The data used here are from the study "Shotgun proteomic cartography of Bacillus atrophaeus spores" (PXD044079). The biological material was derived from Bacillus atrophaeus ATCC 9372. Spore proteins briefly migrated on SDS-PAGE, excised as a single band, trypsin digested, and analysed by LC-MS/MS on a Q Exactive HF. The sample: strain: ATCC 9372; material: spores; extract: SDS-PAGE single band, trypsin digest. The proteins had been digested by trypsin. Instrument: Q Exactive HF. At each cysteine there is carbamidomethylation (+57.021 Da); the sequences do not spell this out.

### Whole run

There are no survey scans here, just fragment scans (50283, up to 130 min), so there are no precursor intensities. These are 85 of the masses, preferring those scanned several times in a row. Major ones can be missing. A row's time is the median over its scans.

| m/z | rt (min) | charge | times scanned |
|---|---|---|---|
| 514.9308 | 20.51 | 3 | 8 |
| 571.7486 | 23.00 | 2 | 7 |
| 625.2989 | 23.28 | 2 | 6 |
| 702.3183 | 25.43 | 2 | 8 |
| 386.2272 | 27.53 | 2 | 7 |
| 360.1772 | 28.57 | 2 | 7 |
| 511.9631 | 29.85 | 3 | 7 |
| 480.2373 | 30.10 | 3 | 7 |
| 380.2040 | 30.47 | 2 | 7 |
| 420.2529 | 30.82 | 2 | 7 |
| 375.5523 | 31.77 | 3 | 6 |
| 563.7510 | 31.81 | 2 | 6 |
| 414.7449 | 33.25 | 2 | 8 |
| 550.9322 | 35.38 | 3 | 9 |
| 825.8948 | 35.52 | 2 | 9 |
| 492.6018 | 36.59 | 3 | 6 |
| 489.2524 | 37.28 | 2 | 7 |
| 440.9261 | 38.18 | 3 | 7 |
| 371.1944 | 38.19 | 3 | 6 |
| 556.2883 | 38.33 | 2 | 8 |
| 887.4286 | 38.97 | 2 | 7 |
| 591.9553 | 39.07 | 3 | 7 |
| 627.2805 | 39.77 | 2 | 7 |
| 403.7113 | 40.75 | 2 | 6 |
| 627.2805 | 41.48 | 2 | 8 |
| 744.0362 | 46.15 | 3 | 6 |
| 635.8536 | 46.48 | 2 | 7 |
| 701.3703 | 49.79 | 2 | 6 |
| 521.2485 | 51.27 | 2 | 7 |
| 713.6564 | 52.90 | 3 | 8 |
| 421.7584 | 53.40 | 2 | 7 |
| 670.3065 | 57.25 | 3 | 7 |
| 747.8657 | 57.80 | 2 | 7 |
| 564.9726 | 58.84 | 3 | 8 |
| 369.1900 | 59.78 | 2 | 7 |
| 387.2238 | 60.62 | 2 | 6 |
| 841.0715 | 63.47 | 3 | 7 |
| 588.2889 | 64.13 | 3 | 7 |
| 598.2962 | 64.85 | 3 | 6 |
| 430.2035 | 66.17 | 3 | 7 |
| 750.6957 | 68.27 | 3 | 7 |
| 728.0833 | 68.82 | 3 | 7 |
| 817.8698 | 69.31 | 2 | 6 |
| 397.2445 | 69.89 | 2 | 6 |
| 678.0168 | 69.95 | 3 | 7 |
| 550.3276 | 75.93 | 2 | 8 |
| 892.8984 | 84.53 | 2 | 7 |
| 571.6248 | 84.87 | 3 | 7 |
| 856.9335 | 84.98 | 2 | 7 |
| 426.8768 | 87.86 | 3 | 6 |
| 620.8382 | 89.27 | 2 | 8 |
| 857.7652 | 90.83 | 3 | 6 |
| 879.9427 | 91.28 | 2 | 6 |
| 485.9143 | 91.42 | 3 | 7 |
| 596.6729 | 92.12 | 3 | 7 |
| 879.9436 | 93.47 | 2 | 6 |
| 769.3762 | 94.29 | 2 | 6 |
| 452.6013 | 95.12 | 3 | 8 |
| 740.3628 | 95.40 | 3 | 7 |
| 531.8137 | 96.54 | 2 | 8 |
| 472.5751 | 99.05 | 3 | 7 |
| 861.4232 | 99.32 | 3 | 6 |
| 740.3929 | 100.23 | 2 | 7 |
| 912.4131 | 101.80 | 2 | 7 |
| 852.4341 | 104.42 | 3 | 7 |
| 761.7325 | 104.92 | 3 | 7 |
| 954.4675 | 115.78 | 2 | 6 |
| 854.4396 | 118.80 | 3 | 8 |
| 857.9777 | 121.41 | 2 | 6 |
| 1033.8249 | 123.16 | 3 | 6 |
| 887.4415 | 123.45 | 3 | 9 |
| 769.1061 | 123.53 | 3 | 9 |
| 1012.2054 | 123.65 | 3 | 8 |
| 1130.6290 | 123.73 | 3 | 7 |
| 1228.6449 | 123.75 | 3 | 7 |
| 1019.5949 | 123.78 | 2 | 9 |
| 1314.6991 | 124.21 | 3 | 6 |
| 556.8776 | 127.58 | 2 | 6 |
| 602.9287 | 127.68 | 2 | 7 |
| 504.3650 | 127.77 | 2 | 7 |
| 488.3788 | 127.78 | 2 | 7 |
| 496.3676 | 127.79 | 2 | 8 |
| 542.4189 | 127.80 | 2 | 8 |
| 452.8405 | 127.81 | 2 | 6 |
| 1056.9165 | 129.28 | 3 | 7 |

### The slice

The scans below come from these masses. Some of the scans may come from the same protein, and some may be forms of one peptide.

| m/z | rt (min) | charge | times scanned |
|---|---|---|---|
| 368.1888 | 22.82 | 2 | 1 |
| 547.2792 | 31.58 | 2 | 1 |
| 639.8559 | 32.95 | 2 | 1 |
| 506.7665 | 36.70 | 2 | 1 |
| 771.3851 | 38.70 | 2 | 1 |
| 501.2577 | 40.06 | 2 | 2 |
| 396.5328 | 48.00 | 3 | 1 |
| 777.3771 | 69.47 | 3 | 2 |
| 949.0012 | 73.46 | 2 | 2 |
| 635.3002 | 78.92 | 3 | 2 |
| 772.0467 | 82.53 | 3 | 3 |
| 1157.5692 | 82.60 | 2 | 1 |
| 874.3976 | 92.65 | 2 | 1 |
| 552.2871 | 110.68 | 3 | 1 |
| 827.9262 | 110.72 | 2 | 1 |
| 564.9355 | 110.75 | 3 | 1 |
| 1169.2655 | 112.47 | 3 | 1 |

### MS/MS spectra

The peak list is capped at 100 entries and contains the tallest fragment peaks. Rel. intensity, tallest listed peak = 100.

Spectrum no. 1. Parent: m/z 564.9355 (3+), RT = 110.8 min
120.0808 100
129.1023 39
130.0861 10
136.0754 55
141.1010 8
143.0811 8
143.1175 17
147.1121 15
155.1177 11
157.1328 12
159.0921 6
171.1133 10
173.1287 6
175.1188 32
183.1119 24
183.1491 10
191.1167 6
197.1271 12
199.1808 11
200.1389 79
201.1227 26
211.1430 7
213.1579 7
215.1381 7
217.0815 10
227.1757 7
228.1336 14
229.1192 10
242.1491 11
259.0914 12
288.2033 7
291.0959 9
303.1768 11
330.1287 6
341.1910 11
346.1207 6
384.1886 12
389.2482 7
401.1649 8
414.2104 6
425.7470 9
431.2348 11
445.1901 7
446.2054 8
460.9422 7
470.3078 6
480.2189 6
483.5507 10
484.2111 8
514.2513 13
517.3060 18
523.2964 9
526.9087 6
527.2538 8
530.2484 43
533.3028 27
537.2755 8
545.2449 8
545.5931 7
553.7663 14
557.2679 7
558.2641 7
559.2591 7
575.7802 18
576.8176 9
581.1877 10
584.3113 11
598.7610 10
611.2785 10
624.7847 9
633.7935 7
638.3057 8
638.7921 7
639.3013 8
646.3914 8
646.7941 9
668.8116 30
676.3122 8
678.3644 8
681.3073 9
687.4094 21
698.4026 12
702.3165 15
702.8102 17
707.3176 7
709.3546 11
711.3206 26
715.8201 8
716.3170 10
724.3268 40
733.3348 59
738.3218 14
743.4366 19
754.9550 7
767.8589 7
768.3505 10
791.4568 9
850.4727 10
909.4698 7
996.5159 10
Peptide: NIEADVYYGIQTLR + a calcium ion in place of two protons (+37.947 Da) (site open)
Chance of being right: 90%
Peaks accounted for: 136.08 [immonium Y], 175.12 [y1], 200.14 [a2], 228.13 [b2], 288.20 [y2], 389.25 [y3], 425.75 [y7 2+], 517.31 [y4], 559.26 [prec-NH3 3+], 581.19 [b5], 624.78 [y10-NH3 2+], 668.81 [y11 2+], 687.41 [y6], 724.33 [y12-H2O 2+], 733.33 [y12 2+], 850.47 [y7], 996.52 [y8-NH3]

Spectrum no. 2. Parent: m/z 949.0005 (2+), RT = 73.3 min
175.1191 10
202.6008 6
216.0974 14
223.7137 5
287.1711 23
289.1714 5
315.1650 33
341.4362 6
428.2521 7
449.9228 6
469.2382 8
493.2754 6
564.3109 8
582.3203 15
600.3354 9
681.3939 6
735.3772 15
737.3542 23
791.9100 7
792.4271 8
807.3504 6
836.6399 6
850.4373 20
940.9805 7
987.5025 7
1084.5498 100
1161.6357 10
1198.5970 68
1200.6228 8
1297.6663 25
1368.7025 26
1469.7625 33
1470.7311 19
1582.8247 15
Peptide: SAGVITAVNPHLGYEAAAR
Chance of being right: 99%
Peaks accounted for: 175.12 [y1], 216.10 [b3], 287.17 [a4], 315.17 [b4], 428.25 [b5], 582.32 [b7-H2O], 600.34 [b7], 681.39 [b8-H2O], 735.38 [y14 2+], 737.35 [y7], 791.91 [y15 2+], 850.44 [y8], 987.50 [y9], 1084.55 [y10], 1198.60 [y11], 1200.62 [b13-NH3], 1297.67 [y12], 1368.70 [y13], 1469.76 [y14], 1582.82 [y15]

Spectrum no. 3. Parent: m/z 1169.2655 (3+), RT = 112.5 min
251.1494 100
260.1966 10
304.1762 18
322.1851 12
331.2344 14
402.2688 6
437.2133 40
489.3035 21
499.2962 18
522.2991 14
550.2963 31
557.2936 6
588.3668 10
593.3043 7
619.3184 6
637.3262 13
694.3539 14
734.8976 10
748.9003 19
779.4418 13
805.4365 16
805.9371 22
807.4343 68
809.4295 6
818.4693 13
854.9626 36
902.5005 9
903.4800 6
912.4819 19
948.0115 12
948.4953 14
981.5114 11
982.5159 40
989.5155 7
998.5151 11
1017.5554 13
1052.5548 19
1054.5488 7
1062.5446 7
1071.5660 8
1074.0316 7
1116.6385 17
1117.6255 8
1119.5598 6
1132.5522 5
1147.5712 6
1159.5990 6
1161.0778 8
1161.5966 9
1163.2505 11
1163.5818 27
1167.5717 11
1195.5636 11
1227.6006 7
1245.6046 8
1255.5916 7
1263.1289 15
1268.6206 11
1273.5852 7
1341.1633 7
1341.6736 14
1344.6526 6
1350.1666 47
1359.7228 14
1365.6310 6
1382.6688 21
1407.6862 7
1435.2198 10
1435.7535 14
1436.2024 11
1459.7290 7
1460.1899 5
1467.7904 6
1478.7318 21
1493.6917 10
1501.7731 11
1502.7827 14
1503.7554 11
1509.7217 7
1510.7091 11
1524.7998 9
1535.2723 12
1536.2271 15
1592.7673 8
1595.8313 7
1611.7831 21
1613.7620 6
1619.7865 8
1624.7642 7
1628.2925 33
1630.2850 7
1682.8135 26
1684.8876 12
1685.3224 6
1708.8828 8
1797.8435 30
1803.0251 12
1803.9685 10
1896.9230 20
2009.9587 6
Peptide: HLADISGLPLVGADHLVDATQNTDAYTEVSAALK
Chance of being right: 99%
Peaks accounted for: 251.15 [b2], 260.20 [y2], 304.18 [b3-H2O], 322.19 [b3], 331.23 [y3], 402.27 [y4], 437.21 [b4], 489.30 [y5], 522.30 [a5], 550.30 [b5], 588.37 [y6], 619.32 [b6-H2O], 637.33 [b6], 694.35 [b7], 748.90 [b15 2+], 779.44 [a8], 805.44 [b16 2+], 805.94 [b16 2+ isotope], 807.43 [b8], 818.47 [y8], 854.96 [b17 2+], 903.48 [b18-H2O 2+], 912.48 [b18 2+], 948.01 [b19 2+], 981.51 [y9], 989.52 [b20-H2O 2+], 998.52 [b20 2+], 1017.56 [b10], 1052.55 [y10], 1062.54 [b21 2+], 1074.03 [y20 2+], 1116.64 [b11], 1119.56 [b22 2+], 1161.08 [b23-H2O 2+], 1161.60 [b23-NH3 2+], 1163.25 [prec-H2O 3+], 1163.58 [prec-NH3 3+], 1167.57 [y11], 1195.56 [y23 2+], 1227.60 [b24 2+], 1263.13 [b25 2+], 1268.62 [y12], 1341.16 [y26-H2O 2+], 1341.67 [y26-NH3 2+], 1344.65 [b26 2+], 1350.17 [y26 2+], 1359.72 [b14], 1365.63 [y13-NH3], 1382.67 [y13], 1435.22 [y28 2+], 1459.73 [b28 2+], 1478.73 [y29 2+], 1493.69 [y14-NH3], 1510.71 [y14], 1535.27 [y30 2+], 1592.77 [y31 2+], 1611.78 [y15], 1619.79 [y32-NH3 2+], 1628.29 [y32 2+], 1682.81 [y16], 1684.89 [y33 2+], 1797.84 [y17], 1896.92 [y18], 2009.96 [y19]

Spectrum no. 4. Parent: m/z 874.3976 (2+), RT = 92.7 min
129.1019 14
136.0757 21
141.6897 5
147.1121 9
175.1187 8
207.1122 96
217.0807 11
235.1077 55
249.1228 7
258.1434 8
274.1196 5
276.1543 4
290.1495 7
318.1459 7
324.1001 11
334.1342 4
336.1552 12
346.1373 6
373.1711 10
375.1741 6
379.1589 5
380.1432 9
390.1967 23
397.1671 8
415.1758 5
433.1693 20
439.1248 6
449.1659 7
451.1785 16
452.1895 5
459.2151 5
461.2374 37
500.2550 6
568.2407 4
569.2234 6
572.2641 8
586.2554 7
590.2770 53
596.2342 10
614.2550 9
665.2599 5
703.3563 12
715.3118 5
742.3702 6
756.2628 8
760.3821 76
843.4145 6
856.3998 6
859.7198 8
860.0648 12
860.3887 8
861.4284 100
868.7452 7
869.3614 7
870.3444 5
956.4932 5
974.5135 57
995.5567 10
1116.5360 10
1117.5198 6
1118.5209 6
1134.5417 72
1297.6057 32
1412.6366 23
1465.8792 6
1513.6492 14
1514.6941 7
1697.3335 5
Peptide: SFTDYCLTGIEANEK
Chance of being right: 99%
Peaks accounted for: 129.10 [y1-H2O], 136.08 [immonium Y], 147.11 [y1], 207.11 [a2], 217.08 [int TD], 235.11 [b2], 249.12 [int FT], 258.14 [y2-H2O], 274.12 [int CL], 276.15 [y2], 318.15 [b3-H2O], 324.10 [int YC], 336.16 [b3], 373.17 [y3-NH3], 380.14 [int TDY], 390.20 [y3], 433.17 [b4-H2O], 439.12 [int DYC], 451.18 [b4], 461.24 [y4], 572.26 [y5-H2O], 590.28 [y5], 596.23 [b5-H2O], 703.36 [y6], 742.37 [y7-H2O], 756.26 [b6-H2O], 760.38 [y7], 843.41 [y8-H2O], 861.43 [y8], 956.49 [y9-H2O], 974.51 [y9], 1116.54 [y10-H2O], 1117.52 [y10-NH3], 1118.52 [y10-NH3 isotope], 1134.54 [y10], 1297.61 [y11], 1412.64 [y12]

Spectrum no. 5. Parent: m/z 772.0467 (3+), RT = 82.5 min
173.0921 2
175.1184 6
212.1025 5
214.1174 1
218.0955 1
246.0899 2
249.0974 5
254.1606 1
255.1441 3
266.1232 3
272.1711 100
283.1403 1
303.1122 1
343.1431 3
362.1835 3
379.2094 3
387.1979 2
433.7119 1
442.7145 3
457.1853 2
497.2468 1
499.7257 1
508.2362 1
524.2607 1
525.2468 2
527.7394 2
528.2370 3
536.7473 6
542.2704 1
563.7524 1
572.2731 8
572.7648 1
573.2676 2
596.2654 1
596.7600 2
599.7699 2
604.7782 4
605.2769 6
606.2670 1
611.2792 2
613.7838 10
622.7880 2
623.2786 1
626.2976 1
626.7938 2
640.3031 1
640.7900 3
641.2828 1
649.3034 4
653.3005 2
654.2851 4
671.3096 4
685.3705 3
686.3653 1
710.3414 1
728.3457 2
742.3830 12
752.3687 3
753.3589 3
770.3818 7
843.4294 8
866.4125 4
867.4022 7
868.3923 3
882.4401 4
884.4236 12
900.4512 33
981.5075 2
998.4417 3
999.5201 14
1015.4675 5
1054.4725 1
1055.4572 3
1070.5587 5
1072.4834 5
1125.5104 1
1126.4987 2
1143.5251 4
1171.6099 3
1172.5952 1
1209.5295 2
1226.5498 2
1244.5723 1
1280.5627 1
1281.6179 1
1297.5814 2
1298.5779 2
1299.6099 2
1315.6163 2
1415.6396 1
Peptide: QHLYEVNMGATAVGTGLNADPR
Chance of being right: 99%
Peaks accounted for: 173.09 [int AT], 175.12 [y1], 214.12 [int VN], 218.10 [int NM-CO], 246.09 [int NM], 249.10 [b2-NH3], 254.16 [y2-H2O], 255.14 [y2-NH3], 266.12 [b2], 272.17 [y2], 303.11 [int NMG], 362.18 [b3-NH3], 379.21 [b3], 387.20 [y3], 433.71 [b7-H2O 2+], 442.71 [b7 2+], 499.73 [b8-NH3 2+], 508.24 [b8 2+], 524.26 [b4-H2O], 525.25 [b4-NH3], 527.74 [b9-H2O 2+], 528.24 [b9-NH3 2+], 536.75 [b9 2+], 542.27 [b4], 563.75 [b10-NH3 2+], 572.27 [y5], 613.78 [b11-H2O 2+], 622.79 [b11 2+], 649.30 [b12-H2O 2+], 653.30 [b5-H2O], 654.29 [b5-NH3], 671.31 [b5], 742.38 [y7], 752.37 [b6-H2O], 753.36 [b6-NH3], 770.38 [b6], 843.43 [y8], 866.41 [b7-H2O], 867.40 [b7-NH3], 882.44 [y9-H2O], 884.42 [b7], 900.45 [y9], 981.51 [y10-H2O], 998.44 [b8-NH3], 999.52 [y10], 1015.47 [b8], 1054.47 [b9-H2O], 1055.46 [b9-NH3], 1070.56 [y11], 1072.48 [b9], 1125.51 [b10-H2O], 1126.50 [b10-NH3], 1143.53 [b10], 1171.61 [y12], 1226.55 [b11-H2O], 1244.57 [b11], 1298.58 [b12-NH3], 1315.62 [b12]

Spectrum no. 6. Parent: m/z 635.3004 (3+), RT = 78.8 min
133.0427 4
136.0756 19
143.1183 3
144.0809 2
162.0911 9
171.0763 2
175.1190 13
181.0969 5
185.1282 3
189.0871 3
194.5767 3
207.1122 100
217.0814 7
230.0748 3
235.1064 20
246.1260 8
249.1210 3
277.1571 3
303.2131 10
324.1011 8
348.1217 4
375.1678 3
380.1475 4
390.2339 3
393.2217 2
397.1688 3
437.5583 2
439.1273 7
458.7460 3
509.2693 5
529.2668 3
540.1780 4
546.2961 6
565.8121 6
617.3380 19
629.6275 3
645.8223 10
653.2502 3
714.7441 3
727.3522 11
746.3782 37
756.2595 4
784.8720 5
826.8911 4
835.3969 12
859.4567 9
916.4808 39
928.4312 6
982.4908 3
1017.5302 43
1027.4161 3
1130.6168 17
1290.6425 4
Compared with scan 4, this peptide measures about 156.10 Da heavier. The peaks in common include that scan's b2. Shifted by that mass: that scan's y1 to 303.21 (y2 here), y3 to 546.30 (y4 here), y4 to 617.34 (y5 here), y5 to 746.38 (y6 here), y6 to 859.46 (y7 here).
Peptide: SFTDYCLTGIEANEKR
Chance of being right: 99%
Peaks accounted for: 133.04 [immonium C(cam)], 136.08 [immonium Y], 175.12 [y1], 189.09 [int TD-CO], 207.11 [a2], 217.08 [int TD], 235.11 [b2], 249.12 [int FT], 303.21 [y2], 324.10 [int YC], 375.17 [int CLT], 380.15 [int TDY], 439.13 [int DYC], 458.75 [y8 2+], 509.27 [y9 2+], 529.27 [y4-NH3], 540.18 [int TDYC], 546.30 [y4], 565.81 [y10 2+], 617.34 [y5], 629.63 [prec-NH3 3+], 645.82 [y11 2+], 727.35 [y12 2+], 746.38 [y6], 756.26 [b6-H2O], 784.87 [y13 2+], 826.89 [y14-NH3 2+], 835.40 [y14 2+], 859.46 [y7], 916.48 [y8], 1017.53 [y9], 1027.42 [b9-H2O], 1130.62 [y10], 1290.64 [y11]

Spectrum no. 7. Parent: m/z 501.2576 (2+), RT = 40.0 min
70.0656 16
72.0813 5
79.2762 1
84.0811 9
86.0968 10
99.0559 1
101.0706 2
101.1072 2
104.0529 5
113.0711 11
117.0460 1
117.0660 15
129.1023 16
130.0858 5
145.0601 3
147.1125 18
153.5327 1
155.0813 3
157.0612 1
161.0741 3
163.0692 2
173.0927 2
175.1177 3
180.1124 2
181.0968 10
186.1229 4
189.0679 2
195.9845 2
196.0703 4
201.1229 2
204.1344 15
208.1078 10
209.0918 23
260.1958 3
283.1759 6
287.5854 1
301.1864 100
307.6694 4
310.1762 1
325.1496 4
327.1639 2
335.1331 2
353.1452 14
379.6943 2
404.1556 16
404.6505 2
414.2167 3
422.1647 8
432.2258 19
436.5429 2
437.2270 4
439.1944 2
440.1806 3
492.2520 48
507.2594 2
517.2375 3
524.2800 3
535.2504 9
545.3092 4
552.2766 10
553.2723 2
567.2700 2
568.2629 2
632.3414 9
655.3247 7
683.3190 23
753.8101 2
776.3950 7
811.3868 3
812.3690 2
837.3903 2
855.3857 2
Peptide: QPGSSIMPGK
Chance of being right: 99%
Peaks accounted for: 70.07 [immonium P], 84.08 [immonium K-NH3], 86.10 [immonium L/I], 101.07 [a1], 101.11 [immonium K], 104.05 [immonium M], 117.07 [int GS-CO], 129.10 [y1-H2O], 130.09 [y1-NH3], 145.06 [int GS], 147.11 [y1], 155.08 [int PG], 186.12 [y2-H2O], 201.12 [int SI], 204.13 [y2], 208.11 [b2-H2O], 209.09 [b2-NH3], 283.18 [y3-H2O], 301.19 [y3], 307.67 [y6-H2O 2+], 353.15 [b4-NH3], 379.69 [y8-H2O 2+], 414.22 [y4-H2O], 432.23 [y4], 437.23 [y9 2+], 439.19 [b5-H2O], 440.18 [b5-NH3], 492.25 [prec-H2O 2+], 545.31 [y5], 552.28 [b6-H2O], 632.34 [y6], 683.32 [b7-H2O], 776.40 [y8], 837.39 [b9-H2O]

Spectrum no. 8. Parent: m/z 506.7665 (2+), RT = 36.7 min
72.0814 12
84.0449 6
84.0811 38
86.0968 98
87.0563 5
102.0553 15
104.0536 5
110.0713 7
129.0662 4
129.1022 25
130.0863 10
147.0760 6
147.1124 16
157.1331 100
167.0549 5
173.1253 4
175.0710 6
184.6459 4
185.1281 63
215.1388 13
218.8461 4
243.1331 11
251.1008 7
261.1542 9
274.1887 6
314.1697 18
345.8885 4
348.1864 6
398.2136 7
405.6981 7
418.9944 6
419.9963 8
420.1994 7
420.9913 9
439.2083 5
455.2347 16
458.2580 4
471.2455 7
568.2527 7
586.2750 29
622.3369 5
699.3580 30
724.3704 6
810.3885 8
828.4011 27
Peptide: ALELMGHNK
Chance of being right: 99%
Peaks accounted for: 84.04 [immonium E-H2O], 84.08 [immonium K-NH3], 86.10 [immonium L/I], 87.06 [immonium N], 102.06 [immonium E], 104.05 [immonium M], 110.07 [immonium H], 129.10 [y1-H2O], 130.09 [y1-NH3], 147.11 [y1], 157.13 [a2], 185.13 [b2], 215.14 [int LE-CO], 243.13 [int LE], 261.15 [y2], 314.17 [b3], 398.21 [y3], 405.70 [y7-H2O 2+], 439.21 [int LMGH], 455.23 [y4], 471.25 [y8 2+], 586.28 [y5], 699.36 [y6], 810.39 [y7-H2O], 828.40 [y7]

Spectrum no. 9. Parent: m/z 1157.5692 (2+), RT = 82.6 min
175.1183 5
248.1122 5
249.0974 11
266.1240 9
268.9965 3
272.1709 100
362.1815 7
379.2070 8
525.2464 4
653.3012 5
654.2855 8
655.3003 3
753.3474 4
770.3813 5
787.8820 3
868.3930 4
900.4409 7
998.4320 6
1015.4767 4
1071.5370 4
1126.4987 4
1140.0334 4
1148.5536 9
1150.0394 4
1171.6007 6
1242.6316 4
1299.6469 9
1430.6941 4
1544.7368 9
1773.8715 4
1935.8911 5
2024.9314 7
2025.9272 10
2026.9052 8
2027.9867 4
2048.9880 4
The same neutral mass as scan 5, at another charge and at about the same time. Shared peaks include that scan's b2, b3, b6, b8, y1, y2, y9 and y12.
Peptide: QHLYEVNMGATAVGTGLNADPR
Chance of being right: 90%
Peaks accounted for: 175.12 [y1], 248.11 [b2-H2O], 249.10 [b2-NH3], 266.12 [b2], 272.17 [y2], 362.18 [b3-NH3], 379.21 [b3], 525.25 [b4-NH3], 653.30 [b5-H2O], 654.29 [b5-NH3], 753.35 [b6-NH3], 770.38 [b6], 900.44 [y9], 998.43 [b8-NH3], 1015.48 [b8], 1126.50 [b10-NH3], 1148.55 [prec-H2O 2+], 1171.60 [y12], 1242.63 [y13], 1299.65 [y14], 1430.69 [y15], 1544.74 [y16], 1935.89 [y19], 2024.93 [b20-H2O], 2025.93 [b20-NH3], 2048.99 [y20]

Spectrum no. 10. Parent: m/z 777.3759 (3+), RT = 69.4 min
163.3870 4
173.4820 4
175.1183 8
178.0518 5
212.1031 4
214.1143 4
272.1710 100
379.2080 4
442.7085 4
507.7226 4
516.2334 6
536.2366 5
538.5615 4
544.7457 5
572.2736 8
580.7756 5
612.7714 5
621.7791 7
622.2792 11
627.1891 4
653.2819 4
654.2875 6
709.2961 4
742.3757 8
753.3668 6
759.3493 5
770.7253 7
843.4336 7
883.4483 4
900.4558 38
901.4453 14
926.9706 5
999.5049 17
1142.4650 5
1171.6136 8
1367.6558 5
Against scan 9, the neutral mass is about 15.98 Da heavier. Recurring here: scan 9's b3, y1, y2, y9 and y12.
Peptide: QHLYEVNM(+15.99)GATAVGTGLNADPR
Chance of being right: 99%
Peaks accounted for: 175.12 [y1], 272.17 [y2], 379.21 [b3], 442.71 [b7 2+], 507.72 [b8-NH3 2+], 516.23 [b8 2+], 536.24 [b9-NH3 2+], 544.75 [b9 2+], 572.27 [y5], 621.78 [b11-H2O 2+], 622.28 [b11-NH3 2+], 654.29 [b5-NH3], 742.38 [y7], 753.37 [b6-NH3], 843.43 [y8], 900.46 [y9], 999.50 [y10], 1171.61 [y12]

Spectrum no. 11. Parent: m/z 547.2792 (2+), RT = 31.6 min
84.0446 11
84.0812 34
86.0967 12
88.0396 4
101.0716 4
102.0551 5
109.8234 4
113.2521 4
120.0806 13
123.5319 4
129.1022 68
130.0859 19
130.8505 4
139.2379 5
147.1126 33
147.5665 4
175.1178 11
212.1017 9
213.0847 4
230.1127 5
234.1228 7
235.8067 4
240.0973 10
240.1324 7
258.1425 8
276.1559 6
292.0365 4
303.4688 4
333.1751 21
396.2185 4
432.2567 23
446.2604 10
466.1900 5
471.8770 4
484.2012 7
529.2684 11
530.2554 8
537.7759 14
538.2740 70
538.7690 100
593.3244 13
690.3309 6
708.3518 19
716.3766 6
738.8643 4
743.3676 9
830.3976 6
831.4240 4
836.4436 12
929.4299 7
Peptide: QEKDFLGEK
Chance of being right: 99%
Peaks accounted for: 84.04 [immonium E-H2O], 84.08 [immonium K-NH3], 86.10 [immonium L/I], 88.04 [immonium D], 101.07 [a1], 102.06 [immonium E], 120.08 [immonium F], 129.10 [y1-H2O], 130.09 [y1-NH3], 147.11 [y1], 230.11 [a2], 240.10 [b2-H2O], 258.14 [y2-H2O], 276.16 [y2], 333.18 [y3], 446.26 [y4], 484.20 [b4-NH3], 538.27 [prec-H2O 2+], 538.77 [prec-NH3 2+], 593.32 [y5], 690.33 [y6-H2O], 708.35 [y6], 743.37 [b6-H2O], 836.44 [y7], 929.43 [b8-H2O]

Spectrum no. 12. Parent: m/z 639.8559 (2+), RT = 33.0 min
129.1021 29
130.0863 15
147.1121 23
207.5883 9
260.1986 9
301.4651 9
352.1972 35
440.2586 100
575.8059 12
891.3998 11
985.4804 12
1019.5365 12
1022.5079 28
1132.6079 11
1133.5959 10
Peptide: KKAQDFDSVIK
Chance of being right: 90%
Peaks accounted for: 129.10 [y1-H2O], 130.09 [y1-NH3], 147.11 [y1], 260.20 [y2], 575.81 [y10 2+], 1022.51 [y9], 1132.61 [b10]

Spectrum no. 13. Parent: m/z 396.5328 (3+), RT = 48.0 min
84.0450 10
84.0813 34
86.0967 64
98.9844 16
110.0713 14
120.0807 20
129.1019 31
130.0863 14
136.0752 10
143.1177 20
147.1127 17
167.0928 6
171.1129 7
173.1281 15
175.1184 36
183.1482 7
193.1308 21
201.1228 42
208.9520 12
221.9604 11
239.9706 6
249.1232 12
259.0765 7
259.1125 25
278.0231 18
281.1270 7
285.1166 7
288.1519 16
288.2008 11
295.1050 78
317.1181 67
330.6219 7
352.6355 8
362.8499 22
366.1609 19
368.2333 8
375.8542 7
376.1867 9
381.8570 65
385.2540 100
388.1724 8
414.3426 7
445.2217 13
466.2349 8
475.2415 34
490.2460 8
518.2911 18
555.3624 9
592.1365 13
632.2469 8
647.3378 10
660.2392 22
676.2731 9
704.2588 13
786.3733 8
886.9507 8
Peptide: THLQDAVPIR with a calcium ion in place of two protons (+37.947 Da) (unlocalised)
Chance of being right: 90%
Peaks accounted for: 84.05 [immonium Q-NH3], 86.10 [immonium L/I], 110.07 [immonium H], 175.12 [y1], 193.13 [y3 2+], 288.20 [y2], 317.12 [b5 2+], 352.64 [b6 2+], 362.85 [y9 3+], 385.25 [y3], 466.23 [y8-H2O 2+], 475.24 [y8 2+], 555.36 [y5], 676.27 [a6], 704.26 [b6]

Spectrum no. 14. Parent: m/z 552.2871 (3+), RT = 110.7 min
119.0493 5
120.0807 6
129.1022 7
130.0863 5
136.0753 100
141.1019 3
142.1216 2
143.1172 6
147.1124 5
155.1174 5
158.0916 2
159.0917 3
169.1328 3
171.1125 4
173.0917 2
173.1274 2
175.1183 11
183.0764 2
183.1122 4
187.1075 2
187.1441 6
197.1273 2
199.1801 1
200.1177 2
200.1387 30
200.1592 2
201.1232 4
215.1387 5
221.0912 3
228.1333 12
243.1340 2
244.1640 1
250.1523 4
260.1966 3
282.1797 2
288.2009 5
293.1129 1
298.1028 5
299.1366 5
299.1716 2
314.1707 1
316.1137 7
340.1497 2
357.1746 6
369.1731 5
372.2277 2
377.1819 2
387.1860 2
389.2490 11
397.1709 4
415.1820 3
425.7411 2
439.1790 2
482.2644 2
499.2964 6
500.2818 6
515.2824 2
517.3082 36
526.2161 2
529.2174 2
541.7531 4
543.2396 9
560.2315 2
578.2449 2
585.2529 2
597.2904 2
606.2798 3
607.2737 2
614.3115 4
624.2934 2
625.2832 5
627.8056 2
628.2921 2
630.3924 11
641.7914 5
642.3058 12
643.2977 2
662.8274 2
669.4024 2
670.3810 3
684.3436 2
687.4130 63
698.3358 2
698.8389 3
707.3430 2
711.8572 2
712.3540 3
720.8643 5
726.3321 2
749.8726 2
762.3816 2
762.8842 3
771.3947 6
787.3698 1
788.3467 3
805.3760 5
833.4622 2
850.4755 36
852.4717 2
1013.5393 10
Relative to scan 1, the neutral mass is about 37.95 Da lighter. The peaks in common include that scan's b2, y1, y2, y3, y4, y6, y7 and y7 2+. Moved by the same mass: scan 1's b5 to 543.24.
Peptide: NIEADVYYGIQTLR
Chance of being right: 99%
Peaks accounted for: 136.08 [immonium Y], 143.12 [int GI-CO], 158.09 [y1-NH3], 171.11 [int GI], 175.12 [y1], 187.14 [int TL-CO], 197.13 [int TL-H2O], 200.14 [a2], 215.14 [int TL], 221.09 [int YG], 228.13 [b2], 243.13 [int IE], 250.15 [y4-H2O 2+], 288.20 [y2], 298.10 [int EAD-H2O], 299.17 [int GIQ], 314.17 [int IEA], 316.11 [int EAD], 340.15 [b3-NH3], 357.17 [b3], 389.25 [y3], 415.18 [int EADV], 425.74 [y7 2+], 499.30 [y4-H2O], 500.28 [y4-NH3], 517.31 [y4], 526.22 [b5-NH3], 543.24 [b5], 614.31 [a6], 624.29 [b6-H2O], 625.28 [b6-NH3], 630.39 [y5], 642.31 [b6], 669.40 [y6-H2O], 670.38 [y6-NH3], 687.41 [y6], 762.38 [y13-NH3 2+], 762.88 [y13-NH3 2+ isotope], 788.35 [b7-NH3], 805.38 [b7], 850.48 [y7], 1013.54 [y8]

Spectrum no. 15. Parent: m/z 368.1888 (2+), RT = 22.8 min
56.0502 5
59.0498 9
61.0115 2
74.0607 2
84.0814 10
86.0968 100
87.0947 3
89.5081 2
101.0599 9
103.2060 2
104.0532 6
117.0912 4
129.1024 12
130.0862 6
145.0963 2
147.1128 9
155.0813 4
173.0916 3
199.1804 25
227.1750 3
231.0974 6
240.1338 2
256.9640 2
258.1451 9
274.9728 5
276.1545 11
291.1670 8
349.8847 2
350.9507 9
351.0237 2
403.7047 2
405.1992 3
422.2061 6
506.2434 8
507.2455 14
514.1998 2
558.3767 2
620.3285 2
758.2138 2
Peptide: EAIMSGK
Chance of being right: 85%
Peaks accounted for: 84.08 [immonium K-NH3], 86.10 [immonium L/I], 104.05 [immonium M], 129.10 [y1-H2O], 130.09 [y1-NH3], 147.11 [y1], 173.09 [a2], 291.17 [y3], 422.21 [y4]

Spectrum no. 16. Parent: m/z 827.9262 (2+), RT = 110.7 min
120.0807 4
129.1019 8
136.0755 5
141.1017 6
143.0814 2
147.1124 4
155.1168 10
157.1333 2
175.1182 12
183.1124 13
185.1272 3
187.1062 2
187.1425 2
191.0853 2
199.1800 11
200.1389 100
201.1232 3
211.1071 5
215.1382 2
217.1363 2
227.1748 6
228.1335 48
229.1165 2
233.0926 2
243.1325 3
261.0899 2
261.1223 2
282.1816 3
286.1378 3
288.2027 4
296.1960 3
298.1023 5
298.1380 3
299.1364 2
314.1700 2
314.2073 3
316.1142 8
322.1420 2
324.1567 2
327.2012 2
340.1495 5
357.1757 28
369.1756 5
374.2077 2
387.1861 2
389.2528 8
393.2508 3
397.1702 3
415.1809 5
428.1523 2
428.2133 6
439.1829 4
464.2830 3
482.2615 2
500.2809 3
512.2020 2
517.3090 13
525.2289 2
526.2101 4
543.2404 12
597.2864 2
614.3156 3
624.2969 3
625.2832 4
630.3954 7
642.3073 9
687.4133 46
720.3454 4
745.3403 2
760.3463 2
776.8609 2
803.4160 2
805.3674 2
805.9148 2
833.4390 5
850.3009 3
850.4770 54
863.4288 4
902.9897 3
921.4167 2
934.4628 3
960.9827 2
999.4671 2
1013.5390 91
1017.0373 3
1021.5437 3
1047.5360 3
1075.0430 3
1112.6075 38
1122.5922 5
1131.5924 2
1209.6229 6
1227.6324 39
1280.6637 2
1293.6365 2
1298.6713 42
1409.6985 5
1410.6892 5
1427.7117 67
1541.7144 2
Same neutral mass as scan 14, in a different charge state and at about the same time. Recurring here: scan 14's y1, y2, y3, y4, y5, y6, y7 and y8.
Peptide: NIEADVYYGIQTLR
Chance of being right: 99%
Peaks accounted for: 136.08 [immonium Y], 175.12 [y1], 187.14 [int TL-CO], 200.14 [a2], 211.11 [b2-NH3], 215.14 [int TL], 228.13 [b2], 243.13 [int IE], 286.14 [int ADV], 288.20 [y2], 298.10 [int EAD-H2O], 314.17 [int IEA], 316.11 [int EAD], 340.15 [b3-NH3], 357.18 [b3], 389.25 [y3], 415.18 [int EADV], 428.21 [b4], 500.28 [y4-NH3], 517.31 [y4], 525.23 [b5-H2O], 526.21 [b5-NH3], 543.24 [b5], 614.32 [y10 2+], 624.30 [b6-H2O], 625.28 [b6-NH3], 630.40 [y5], 642.31 [b6], 687.41 [y6], 805.37 [b7], 850.48 [y7], 1013.54 [y8], 1112.61 [y9], 1209.62 [y10-H2O], 1227.63 [y10], 1280.66 [y11-H2O], 1298.67 [y11], 1409.70 [y12-H2O], 1410.69 [y12-NH3], 1427.71 [y12]

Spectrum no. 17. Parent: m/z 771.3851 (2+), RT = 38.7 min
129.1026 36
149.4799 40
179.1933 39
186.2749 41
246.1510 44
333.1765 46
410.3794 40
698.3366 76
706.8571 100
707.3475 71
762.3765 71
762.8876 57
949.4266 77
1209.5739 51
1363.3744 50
Peptide: EYRQEKDFLGEK
Chance of being right: 90%
Peaks accounted for: 129.10 [y1-H2O], 333.18 [y3], 698.34 [b11 2+], 706.86 [y11 2+], 762.38 [prec-H2O 2+], 949.43 [b7], 1209.57 [b9]

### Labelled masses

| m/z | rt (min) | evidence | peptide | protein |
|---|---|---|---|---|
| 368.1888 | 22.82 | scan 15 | EAIMSGK | Aspartate ammonia-lyase (A0ABM5LYH3) |
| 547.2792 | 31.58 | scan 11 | QEKDFLGEK | Aspartate ammonia-lyase (A0ABM5LYH3) |
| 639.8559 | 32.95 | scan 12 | KKAQDFDSVIK | Aspartate ammonia-lyase (A0ABM5LYH3) |
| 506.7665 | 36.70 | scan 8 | ALELMGHNK | Aspartate ammonia-lyase (A0ABM5LYH3) |
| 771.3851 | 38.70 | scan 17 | EYRQEKDFLGEK | Aspartate ammonia-lyase (A0ABM5LYH3) |
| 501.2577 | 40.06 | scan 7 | QPGSSIMPGK | Aspartate ammonia-lyase (A0ABM5LYH3) |
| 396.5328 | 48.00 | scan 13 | THLQDAVPIR with a calcium ion in place of two protons (+37.947 Da); the site is not settled | Aspartate ammonia-lyase (A0ABM5LYH3) |
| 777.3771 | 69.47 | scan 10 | QHLYEVNM(+15.99)GATAVGTGLNADPR | Aspartate ammonia-lyase (A0ABM5LYH3) |
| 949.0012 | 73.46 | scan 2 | SAGVITAVNPHLGYEAAAR | Aspartate ammonia-lyase (A0ABM5LYH3) |
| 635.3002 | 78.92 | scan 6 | SFTDYCLTGIEANEKR | Aspartate ammonia-lyase (A0ABM5LYH3) |
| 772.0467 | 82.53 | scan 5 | QHLYEVNMGATAVGTGLNADPR | Aspartate ammonia-lyase (A0ABM5LYH3) |
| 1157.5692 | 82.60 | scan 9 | QHLYEVNMGATAVGTGLNADPR | Aspartate ammonia-lyase (A0ABM5LYH3) |
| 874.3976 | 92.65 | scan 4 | SFTDYCLTGIEANEK | Aspartate ammonia-lyase (A0ABM5LYH3) |
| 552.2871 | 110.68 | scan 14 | NIEADVYYGIQTLR | Aspartate ammonia-lyase (A0ABM5LYH3) |
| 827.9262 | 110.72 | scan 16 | NIEADVYYGIQTLR | Aspartate ammonia-lyase (A0ABM5LYH3) |
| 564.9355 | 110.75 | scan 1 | NIEADVYYGIQTLR, carrying a calcium ion in place of two protons (+37.947 Da) at an undetermined site | Aspartate ammonia-lyase (A0ABM5LYH3) |
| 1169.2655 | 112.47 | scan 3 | HLADISGLPLVGADHLVDATQNTDAYTEVSAALK | Aspartate ammonia-lyase (A0ABM5LYH3) |

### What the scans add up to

- Scans 1, 2, 3, 4, 5, 6, 7, 8, 9, 10, 11, 12, 13, 14, 15, 16 and 17: 13 peptides of Aspartate ammonia-lyase (BATR1942_10070, A0ABM5LYH3). These scans cover residues 7-32, 118-126, 176-186, 190-199, 223-244, 252-285, 318-327, 385-400, 408-426 and 430-436 of its 476 residues.